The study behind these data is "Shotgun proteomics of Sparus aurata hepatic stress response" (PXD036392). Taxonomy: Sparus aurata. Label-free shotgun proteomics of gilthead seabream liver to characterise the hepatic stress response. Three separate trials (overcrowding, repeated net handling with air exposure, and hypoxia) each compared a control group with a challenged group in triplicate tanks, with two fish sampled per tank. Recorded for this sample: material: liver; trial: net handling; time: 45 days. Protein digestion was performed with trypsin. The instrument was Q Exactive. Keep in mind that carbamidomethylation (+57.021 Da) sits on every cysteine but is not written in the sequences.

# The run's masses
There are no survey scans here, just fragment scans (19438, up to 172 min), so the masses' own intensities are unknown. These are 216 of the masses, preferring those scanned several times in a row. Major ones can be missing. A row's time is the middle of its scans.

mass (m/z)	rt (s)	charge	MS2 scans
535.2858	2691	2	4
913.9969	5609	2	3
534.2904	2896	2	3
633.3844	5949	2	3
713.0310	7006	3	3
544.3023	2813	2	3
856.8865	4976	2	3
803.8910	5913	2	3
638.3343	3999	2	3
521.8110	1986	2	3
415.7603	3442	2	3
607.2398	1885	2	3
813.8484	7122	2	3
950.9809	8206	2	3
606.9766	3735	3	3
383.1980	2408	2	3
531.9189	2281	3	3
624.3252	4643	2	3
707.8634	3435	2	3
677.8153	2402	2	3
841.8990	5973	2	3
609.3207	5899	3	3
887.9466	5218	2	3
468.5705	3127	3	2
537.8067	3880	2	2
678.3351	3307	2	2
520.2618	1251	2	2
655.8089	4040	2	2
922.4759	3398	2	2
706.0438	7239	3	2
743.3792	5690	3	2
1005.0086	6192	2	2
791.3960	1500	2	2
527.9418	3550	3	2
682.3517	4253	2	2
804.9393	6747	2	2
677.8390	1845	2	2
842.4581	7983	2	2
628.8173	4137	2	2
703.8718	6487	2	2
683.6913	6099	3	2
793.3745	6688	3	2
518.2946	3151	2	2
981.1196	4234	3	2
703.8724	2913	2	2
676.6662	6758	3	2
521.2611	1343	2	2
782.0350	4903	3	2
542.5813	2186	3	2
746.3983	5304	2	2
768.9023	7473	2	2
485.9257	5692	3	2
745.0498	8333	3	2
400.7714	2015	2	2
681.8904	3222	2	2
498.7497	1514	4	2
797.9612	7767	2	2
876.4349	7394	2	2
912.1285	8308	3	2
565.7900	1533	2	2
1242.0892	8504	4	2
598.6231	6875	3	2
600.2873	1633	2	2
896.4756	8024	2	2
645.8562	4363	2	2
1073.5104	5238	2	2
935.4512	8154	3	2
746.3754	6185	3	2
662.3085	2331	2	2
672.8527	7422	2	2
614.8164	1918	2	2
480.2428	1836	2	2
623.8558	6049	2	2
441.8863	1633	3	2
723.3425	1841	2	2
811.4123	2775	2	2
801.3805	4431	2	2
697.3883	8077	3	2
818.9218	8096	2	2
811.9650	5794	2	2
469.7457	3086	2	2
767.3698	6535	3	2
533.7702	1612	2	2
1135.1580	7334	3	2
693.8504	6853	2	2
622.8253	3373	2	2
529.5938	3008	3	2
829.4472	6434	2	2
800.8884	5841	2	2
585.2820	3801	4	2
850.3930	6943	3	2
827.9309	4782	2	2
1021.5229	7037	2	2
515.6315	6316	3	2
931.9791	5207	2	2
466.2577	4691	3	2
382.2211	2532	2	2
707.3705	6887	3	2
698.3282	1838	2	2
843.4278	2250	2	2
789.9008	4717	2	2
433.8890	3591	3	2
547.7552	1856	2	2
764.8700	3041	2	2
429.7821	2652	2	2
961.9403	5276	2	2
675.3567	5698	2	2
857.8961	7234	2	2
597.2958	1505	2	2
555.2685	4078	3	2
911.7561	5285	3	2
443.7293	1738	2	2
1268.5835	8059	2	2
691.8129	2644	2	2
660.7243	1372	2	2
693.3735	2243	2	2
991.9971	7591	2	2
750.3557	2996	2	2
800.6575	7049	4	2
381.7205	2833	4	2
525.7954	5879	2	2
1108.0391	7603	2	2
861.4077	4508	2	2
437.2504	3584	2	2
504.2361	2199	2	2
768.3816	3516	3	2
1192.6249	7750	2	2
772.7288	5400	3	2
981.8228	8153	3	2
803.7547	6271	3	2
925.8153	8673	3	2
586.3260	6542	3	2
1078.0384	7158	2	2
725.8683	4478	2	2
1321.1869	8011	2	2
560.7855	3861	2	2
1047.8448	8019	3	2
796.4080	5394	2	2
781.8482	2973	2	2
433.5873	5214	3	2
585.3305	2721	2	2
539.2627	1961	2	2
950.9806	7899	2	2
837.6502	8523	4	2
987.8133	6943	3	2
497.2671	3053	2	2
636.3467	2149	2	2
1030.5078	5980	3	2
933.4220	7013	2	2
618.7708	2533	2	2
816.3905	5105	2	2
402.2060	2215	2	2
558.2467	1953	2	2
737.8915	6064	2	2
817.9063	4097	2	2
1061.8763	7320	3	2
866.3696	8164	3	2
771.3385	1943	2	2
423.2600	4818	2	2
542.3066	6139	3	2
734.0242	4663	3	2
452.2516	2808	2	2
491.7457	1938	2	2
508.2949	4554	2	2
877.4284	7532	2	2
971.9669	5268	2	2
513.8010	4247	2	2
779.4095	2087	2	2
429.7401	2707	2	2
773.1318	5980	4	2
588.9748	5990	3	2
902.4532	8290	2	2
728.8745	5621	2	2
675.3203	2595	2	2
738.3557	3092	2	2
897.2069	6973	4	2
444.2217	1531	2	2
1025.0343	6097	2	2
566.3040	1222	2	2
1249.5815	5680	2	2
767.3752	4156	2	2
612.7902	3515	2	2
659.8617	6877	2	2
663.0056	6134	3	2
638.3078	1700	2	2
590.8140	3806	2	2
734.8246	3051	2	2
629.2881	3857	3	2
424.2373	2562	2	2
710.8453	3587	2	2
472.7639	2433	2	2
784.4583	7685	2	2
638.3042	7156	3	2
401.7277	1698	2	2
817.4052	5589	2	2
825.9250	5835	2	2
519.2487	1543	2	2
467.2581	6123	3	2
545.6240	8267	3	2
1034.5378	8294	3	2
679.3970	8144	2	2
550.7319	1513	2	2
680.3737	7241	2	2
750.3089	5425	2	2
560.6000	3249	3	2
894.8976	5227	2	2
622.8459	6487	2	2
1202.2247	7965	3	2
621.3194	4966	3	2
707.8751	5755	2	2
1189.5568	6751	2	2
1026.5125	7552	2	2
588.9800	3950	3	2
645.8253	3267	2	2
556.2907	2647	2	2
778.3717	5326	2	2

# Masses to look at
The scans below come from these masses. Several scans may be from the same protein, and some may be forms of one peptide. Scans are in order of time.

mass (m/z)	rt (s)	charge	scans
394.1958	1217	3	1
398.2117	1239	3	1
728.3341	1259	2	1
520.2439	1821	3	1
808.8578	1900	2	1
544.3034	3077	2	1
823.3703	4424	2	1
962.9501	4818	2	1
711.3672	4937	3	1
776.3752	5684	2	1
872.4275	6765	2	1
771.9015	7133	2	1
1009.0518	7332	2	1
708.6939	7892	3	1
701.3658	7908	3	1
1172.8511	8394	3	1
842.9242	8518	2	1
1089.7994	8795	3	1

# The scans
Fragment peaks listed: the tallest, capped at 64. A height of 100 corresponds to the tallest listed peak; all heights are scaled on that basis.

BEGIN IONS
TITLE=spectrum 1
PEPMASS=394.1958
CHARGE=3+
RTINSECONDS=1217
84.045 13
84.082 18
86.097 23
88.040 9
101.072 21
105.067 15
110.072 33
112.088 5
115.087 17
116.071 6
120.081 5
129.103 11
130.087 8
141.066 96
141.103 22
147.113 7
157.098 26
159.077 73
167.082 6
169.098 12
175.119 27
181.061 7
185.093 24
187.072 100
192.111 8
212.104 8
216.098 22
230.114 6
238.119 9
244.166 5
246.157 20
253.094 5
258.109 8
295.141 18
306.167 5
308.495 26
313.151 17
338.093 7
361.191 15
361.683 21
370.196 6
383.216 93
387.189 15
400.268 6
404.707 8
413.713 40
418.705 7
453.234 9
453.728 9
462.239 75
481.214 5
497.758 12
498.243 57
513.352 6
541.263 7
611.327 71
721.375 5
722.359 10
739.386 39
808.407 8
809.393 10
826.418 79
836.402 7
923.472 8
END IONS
Fragment annotation:
- y1 +R, 175.12
- y2 +A, 246.16
- y3 +H, 383.22
- y3^2, 192.11
- y4 +D, 498.24
- y5 +L, 611.33
- y5^2, 306.17
- y6 +Q, 739.39
- y6^2, 370.20
- y7 +S, 826.42
- y7^2, 413.71
- y8 +P, 923.47
- y8^2, 462.24
- y8^3, 308.50
- y9^2 +A, 497.76
- b2 +AD, 187.07
- b3 +A, 258.11
- y4-17, 481.21
- y6-18, 721.38
- y6-17, 722.36
- y6-18^2, 361.19
- y6-17^2, 361.68
- y7-18, 808.41
- y7-17, 809.39
- y7-18^2, 404.71
- y8-18^2, 453.23
- y8-17^2, 453.73
- a2, 159.08
- a3, 230.11
- int AP-28, 141.10
- int PS-28, 157.10
- int PS-18, 167.08
- int AP, 169.10
- int PS, 185.09
- int SQ, 216.10
- int DH, 253.09
- int PSQ-18, 295.14
- int PSQ, 313.15
- int PSQLD, 541.26
- immonium Q-17, 84.05
- immonium L/I, 86.10
- immonium D, 88.04
- immonium Q, 101.07
- immonium H, 110.07
- immonium R-17, 112.09
What it could be:
- ADAPSQLDHAR (very strong, 99%)

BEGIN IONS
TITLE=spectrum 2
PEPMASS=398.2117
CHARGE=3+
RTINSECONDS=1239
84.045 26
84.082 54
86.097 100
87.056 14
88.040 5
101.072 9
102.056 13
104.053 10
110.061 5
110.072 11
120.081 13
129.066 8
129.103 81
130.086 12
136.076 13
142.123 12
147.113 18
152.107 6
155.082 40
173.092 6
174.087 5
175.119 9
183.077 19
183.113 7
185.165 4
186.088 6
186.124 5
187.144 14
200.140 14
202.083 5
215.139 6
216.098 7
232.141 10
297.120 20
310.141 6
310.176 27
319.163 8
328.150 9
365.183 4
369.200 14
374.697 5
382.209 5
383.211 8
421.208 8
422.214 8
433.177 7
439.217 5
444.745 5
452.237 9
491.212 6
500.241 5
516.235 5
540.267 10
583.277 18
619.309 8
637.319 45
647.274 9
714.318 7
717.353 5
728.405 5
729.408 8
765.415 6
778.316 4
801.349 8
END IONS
Fragment annotation:
- y1 +K, 147.11
- y2 +Y, 310.18
- y3 +E, 439.22
- y4 +T, 540.27
- y5 +P, 637.32
- y5^2, 319.16
- y6 +K, 765.42
- y6^2, 383.21
- y1-18, 129.10
- y1-17, 130.09
- y3-18, 421.21
- y5-18, 619.31
- y6-17^2, 374.70
- b2-18, 183.08
- b3-18, 297.12
- a1, 102.06
- a2, 173.09
- int PTE-18, 310.14
- int PTE, 328.15
- int PTEY, 491.21
- immonium E-18, 84.05
- immonium K-17, 84.08
- immonium L/I, 86.10
- immonium N, 87.06
- immonium Y, 136.08
What it could be:
- EANIKPTEYK (very strong, 99%)

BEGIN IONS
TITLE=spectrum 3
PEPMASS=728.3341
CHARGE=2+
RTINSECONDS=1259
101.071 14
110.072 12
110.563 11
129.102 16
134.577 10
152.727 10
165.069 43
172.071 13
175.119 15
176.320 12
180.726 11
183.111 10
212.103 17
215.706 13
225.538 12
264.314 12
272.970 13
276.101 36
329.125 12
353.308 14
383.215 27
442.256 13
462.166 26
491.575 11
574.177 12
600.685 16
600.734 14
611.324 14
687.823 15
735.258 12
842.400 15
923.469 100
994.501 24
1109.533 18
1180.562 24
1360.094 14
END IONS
Against scan 1, the neutral mass is about 275.09 Da heavier. The peaks in common include that scan's y1, y3, y5 and y8. Moved by the same mass: that scan's b2 to 462.17 (b4 here).
Fragment annotation:
- y1 +R, 175.12
- y3 +HA, 383.22
- y5 +LD, 611.32
- y8 +PSQ, 923.47
- y9 +A, 994.50
- y10 +D, 1109.53
- y11 +A, 1180.56
- b2 +M(ox)Q, 276.10
- b4 +AD, 462.17
- b2-64, 212.10
- b3-18, 329.13
- immonium Q, 101.07
- immonium H, 110.07
What it could be:
- M(ox)QADAPSQLDHAR (very strong, 99%)

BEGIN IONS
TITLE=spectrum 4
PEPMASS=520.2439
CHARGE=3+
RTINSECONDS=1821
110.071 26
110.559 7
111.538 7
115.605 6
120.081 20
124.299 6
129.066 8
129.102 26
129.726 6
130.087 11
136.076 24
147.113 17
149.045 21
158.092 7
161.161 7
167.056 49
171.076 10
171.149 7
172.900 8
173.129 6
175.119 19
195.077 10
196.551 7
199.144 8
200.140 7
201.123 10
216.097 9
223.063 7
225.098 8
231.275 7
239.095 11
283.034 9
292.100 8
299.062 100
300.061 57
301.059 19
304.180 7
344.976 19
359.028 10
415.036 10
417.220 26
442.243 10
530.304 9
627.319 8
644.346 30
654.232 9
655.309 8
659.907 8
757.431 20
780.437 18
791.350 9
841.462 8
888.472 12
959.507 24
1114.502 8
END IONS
Fragment annotation:
- y1 +R, 175.12
- y3 +NQ, 417.22
- y4 +I, 530.30
- y5 +N, 644.35
- y6 +L, 757.43
- y7 +M, 888.47
- y8 +A, 959.51
- b2 +TN, 216.10
- y1-17, 158.09
- y5-17, 627.32
- b5-17^2, 292.10
- b6-17, 654.23
- immonium H, 110.07
What it could be:
- TNCSHAMLNINQR (very strong, 99%)

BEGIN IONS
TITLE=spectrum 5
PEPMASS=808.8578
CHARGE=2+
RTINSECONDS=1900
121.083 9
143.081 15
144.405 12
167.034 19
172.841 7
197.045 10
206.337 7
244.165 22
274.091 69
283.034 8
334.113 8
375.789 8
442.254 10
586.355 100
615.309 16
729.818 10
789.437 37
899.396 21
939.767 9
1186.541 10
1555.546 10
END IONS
Fragment annotation:
- y7, 899.40
- y10 +SSI, 1186.54
- b2 +AA, 143.08
What it could be:
- AAQCSSIYTEEETK (weak, 60%)

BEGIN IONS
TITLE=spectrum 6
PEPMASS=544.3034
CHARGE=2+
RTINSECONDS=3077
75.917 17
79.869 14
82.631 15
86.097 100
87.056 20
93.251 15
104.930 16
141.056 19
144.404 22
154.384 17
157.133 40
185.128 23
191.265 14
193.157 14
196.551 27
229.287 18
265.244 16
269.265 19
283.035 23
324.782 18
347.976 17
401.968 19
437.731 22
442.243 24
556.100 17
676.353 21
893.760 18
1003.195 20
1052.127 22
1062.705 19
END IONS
Fragment annotation:
- y6, 676.35
- b2 +LA, 185.13
- a2, 157.13
- immonium L/I, 86.10
- immonium N, 87.06
What it could be:
- LANIDEATLK (weak, 60%)

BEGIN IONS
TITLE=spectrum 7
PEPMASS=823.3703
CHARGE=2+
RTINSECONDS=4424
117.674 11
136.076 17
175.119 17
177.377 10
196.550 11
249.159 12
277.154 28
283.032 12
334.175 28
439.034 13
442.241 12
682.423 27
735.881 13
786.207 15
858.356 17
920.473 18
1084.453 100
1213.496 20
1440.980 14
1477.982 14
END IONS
Fragment annotation:
- y1 +R, 175.12
- y7, 858.36
- y9 +PE, 1084.45
- y10 +E, 1213.50
- b2 +IY, 277.15
- b3 +G, 334.18
- a2, 249.16
- immonium Y, 136.08
What it could be:
- IYGVEPEGACTMYR (strong, 90%)

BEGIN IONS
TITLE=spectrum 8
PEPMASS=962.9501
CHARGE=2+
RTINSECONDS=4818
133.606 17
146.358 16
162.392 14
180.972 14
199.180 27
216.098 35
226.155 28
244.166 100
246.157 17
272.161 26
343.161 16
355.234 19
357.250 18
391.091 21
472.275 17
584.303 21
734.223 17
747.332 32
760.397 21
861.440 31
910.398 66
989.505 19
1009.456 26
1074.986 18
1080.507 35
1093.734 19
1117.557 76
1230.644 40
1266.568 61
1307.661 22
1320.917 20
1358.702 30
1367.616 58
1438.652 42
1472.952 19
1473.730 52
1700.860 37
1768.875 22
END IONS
Fragment annotation:
- y2 +PK, 244.17
- y3 +I, 357.25
- y4 +D, 472.28
- y6 +CD, 747.33
- y7 +Y, 910.40
- y9 +AV, 1080.51
- y11 +GE, 1266.57
- y12 +T, 1367.62
- y13 +A, 1438.65
- b3 +SAI, 272.16
- y2-18, 226.16
- int SQ, 216.10
- int CDD, 391.09
What it could be:
- SAISQATGEAVYCDDIPK (very strong, 99%)

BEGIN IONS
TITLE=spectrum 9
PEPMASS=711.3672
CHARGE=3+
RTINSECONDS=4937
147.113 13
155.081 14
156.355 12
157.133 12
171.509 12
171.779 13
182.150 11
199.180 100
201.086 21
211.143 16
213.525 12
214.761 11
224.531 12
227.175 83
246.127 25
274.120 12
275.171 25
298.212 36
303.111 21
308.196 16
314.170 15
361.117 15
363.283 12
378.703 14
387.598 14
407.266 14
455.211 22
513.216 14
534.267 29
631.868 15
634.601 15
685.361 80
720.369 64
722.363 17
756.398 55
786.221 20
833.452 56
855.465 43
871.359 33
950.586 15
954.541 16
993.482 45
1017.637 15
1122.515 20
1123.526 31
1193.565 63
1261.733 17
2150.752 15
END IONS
Fragment annotation:
- y1 +K, 147.11
- y6, 685.36
- y7 +A, 756.40
- y7^2, 378.70
- y8 +V, 855.47
- y9 +V, 954.54
- y12 +PPL, 1261.73
- b3 +AAC, 303.11
- b8, 871.36
- int PPL, 308.20
- int PPLV, 407.27
- int PELD, 455.21
What it could be:
- AACPELDNPPLVVAPNQQAK (strong, 90%)

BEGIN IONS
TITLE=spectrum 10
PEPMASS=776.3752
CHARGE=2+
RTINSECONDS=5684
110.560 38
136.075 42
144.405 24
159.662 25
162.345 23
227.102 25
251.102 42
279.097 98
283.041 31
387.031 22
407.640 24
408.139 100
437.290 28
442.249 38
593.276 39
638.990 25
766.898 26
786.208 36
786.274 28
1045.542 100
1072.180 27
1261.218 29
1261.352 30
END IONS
Fragment annotation:
- y5, 593.28
- y9, 1045.54
- b2 +YD, 279.10
- b3 +E, 408.14
- a2, 251.10
- int PE, 227.10
- immonium Y, 136.08
What it could be:
- YDEVPELLSETEK (strong, 90%)

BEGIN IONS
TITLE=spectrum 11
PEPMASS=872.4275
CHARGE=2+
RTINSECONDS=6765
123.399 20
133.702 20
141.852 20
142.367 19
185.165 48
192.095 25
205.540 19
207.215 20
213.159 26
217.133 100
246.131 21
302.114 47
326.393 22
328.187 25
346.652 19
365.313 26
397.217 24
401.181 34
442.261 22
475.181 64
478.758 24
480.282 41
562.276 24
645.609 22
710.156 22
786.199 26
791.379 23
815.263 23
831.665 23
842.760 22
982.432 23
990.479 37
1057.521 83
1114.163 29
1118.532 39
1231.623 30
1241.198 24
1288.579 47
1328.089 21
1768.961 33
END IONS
Fragment annotation:
- y4, 480.28
- y9, 1057.52
- b2 +LV, 213.16
- a2, 185.17
What it could be:
- LVPFDDPESTYGLYK (weak, 60%)

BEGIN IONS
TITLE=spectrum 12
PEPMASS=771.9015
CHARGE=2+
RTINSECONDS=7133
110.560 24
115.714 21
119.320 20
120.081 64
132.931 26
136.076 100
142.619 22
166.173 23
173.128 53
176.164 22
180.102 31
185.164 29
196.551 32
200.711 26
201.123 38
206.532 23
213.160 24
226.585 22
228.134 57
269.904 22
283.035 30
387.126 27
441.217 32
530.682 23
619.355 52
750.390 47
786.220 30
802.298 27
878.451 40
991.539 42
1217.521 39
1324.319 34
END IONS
Fragment annotation:
- y5, 619.36
- y6 +M, 750.39
- y7 +Q, 878.45
- y8 +L, 991.54
- b2 +SL, 201.12
- a2, 173.13
- immonium Y, 136.08
What it could be:
- SLYSTLQMPALYR (strong, 90%)

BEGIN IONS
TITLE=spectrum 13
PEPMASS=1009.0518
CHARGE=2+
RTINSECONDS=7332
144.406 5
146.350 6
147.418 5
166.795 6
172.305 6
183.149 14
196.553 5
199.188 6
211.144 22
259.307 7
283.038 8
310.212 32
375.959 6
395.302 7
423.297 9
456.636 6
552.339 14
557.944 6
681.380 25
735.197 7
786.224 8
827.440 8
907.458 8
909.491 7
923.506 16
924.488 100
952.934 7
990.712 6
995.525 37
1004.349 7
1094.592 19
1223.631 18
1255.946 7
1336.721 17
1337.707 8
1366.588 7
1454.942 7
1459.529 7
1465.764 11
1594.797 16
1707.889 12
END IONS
Fragment annotation: -
What it could be: unknown

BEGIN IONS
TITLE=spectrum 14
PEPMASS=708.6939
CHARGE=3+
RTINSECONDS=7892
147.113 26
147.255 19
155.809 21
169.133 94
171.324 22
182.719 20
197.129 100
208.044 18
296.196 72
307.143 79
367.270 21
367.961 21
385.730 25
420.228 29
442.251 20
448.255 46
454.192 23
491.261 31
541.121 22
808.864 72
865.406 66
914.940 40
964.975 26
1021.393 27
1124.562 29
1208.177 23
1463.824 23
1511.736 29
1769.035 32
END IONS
Fragment annotation:
- y1 +K, 147.11
- y2 +C, 307.14
- y3 +I, 420.23
- y4 +A, 491.26
- y14^2, 808.86
- y15^2 +L, 865.41
- y16^2 +V, 914.94
- b2 +VP, 197.13
- b3 +V, 296.20
- a2, 169.13
What it could be:
- VPVVLGSPDDVQEYLAICK with a sodium ion in place of a proton (+21.982 Da) (unlocalised) (weak, 40%)

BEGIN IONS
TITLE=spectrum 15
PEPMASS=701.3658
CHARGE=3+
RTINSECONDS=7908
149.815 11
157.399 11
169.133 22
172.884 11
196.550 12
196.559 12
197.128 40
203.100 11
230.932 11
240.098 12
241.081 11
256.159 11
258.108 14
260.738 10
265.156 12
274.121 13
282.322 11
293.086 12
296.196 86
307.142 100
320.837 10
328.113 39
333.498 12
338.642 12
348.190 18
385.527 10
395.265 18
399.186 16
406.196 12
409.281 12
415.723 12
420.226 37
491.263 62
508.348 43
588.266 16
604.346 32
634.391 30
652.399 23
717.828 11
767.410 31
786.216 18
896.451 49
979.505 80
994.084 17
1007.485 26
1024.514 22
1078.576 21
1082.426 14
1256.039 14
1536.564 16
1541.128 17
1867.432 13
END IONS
Fragment annotation:
- y2 +CK, 307.14
- y3 +I, 420.23
- y4 +A, 491.26
- y5 +L, 604.35
- y6 +Y, 767.41
- y7 +E, 896.45
- y8 +Q, 1024.51
- b2 +VP, 197.13
- b3 +V, 296.20
- b4 +V, 395.27
- b5 +L, 508.35
- b7 +GS, 652.40
- b10 +PDD, 979.51
- b11 +V, 1078.58
- y8-17, 1007.49
- b7-18, 634.39
- a2, 169.13
- int QE-18, 240.10
- int QE, 258.11
- int IC, 274.12
- int PDD, 328.11
- int YLA, 348.19
- int EYL, 406.20
- int PVVL, 409.28
What it could be:
- VPVVLGSPDDVQEYLAICK (very strong, 98%)

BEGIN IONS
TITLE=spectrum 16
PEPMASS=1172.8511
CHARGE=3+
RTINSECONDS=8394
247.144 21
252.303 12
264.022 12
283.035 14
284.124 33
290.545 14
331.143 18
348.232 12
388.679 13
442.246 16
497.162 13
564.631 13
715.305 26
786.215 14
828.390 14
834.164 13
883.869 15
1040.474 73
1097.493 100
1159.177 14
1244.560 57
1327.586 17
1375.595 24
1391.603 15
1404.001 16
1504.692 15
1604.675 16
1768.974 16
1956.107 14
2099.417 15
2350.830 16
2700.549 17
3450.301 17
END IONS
Fragment annotation:
- y6, 715.31
- y7 +I, 828.39
- y9 +PD, 1040.47
- y10 +G, 1097.49
- y11 +F, 1244.56
- y12 +M(ox), 1391.60
- y13 +I, 1504.69
- b2 +VF, 247.14
- int PAD, 284.12
- int ICG, 331.14
What it could be:
- VFPADLDQTAMHGESSYYIM(ox)FGPDICGYSTK (moderate, 75%)
- VFPADLDQTAM(ox)HGESSYYIMFGPDICGYSTK (very weak, 15%)
Positional isomers that this scan does not fully resolve.

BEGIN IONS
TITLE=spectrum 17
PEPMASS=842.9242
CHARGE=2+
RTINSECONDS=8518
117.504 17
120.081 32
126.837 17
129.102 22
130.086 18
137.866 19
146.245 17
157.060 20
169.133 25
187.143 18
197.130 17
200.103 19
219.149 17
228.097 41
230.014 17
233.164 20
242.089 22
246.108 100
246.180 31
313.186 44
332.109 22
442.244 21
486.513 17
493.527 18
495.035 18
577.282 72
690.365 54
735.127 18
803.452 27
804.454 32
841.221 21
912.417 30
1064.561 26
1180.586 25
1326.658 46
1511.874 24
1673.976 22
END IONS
Fragment annotation:
- y2 +VK, 246.18
- y5 +TDD, 577.28
- y6 +I, 690.37
- y7 +L, 803.45
- y9 +NF, 1064.56
- y11 +FD, 1326.66
- b3 +SGT, 246.11
- y1-18, 129.10
- y1-17, 130.09
- b3-18, 228.10
- int TDD, 332.11
- immonium F, 120.08
What it could be:
- SGTIFDNFLITDDVK (very strong, 99%)

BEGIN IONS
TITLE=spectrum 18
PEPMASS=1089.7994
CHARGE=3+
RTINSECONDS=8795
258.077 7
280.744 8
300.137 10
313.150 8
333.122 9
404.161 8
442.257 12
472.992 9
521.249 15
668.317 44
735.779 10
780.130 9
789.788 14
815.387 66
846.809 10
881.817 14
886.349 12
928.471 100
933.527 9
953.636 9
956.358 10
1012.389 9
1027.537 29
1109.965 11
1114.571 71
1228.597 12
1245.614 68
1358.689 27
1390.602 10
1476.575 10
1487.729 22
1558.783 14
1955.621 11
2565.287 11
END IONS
Fragment annotation:
- y4, 521.25
- y5 +F, 668.32
- y6 +F, 815.39
- y7 +L, 928.47
- y8 +V, 1027.54
- y9 +S, 1114.57
- y10 +M, 1245.61
- y11 +L, 1358.69
- y12 +E, 1487.73
- y13 +A, 1558.78
- b3 +ATC, 333.12
- b4 +A, 404.16
- b9, 886.35
- b15^2, 789.79
- b17-18^2, 881.82
What it could be:
- ATCASNSGHPTSCCSMAELMSVLFFNTMR (very strong, 99%)

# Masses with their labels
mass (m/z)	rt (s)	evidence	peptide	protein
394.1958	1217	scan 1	ADAPSQLDHAR	apoa1
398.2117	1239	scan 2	EANIKPTEYK	Zgc:152830 (A0A671U9K6)
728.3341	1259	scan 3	M(ox)QADAPSQLDHAR	apoa1
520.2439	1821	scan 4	TNCSHAMLNINQR	RARS1
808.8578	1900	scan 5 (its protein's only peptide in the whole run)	AAQCSSIYTEEETK (uncertain)	Plectin b (A0A671WSJ2), if the peptide is right (rests on one peptide)
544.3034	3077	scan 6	LANIDEATLK (uncertain)	RARS1, if the peptide is right
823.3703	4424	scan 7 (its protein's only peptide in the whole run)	IYGVEPEGACTMYR	srr (rests on one peptide)
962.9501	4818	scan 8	SAISQATGEAVYCDDIPK	Xanthine dehydrogenase/oxidase (A0A671YSL1)
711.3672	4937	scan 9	AACPELDNPPLVVAPNQQAK	RARS1
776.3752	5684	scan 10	YDEVPELLSETEK	ATIC
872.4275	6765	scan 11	LVPFDDPESTYGLYK (uncertain)	PGLS, if the peptide is right
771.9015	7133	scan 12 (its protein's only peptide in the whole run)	SLYSTLQMPALYR	FDPS (rests on one peptide)
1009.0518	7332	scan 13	no label	-
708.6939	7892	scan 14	VPVVLGSPDDVQEYLAICK with a sodium ion in place of a proton (+21.982 Da); the site is not settled (only a guess)	fbp1b, if the peptide is right
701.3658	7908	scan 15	VPVVLGSPDDVQEYLAICK	fbp1b
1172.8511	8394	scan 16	VFPADLDQTAMHGESSYYIM(ox)FGPDICGYSTK (site uncertain)	calr3b
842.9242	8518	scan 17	SGTIFDNFLITDDVK	calr3b
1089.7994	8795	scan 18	ATCASNSGHPTSCCSMAELMSVLFFNTMR	TKTL2

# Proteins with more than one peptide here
- Scans 1 and 3: 2 peptides of Apolipoprotein A-I (apoa1, O42175). These scans cover residues 21-33 of its 260 residues.
- Scans 4 and 9: 2 peptides of Arginine--tRNA ligase, cytoplasmic (RARS1, A0A671U902). These scans cover residues 75-87 and 98-117 of its 668 residues. Scan 6 may belong here too.
- Scans 16 and 17: 2 peptides of Calreticulin (calr3b, A0A671YW03). These scans cover residues 111-141 and 322-336 of its 446 residues.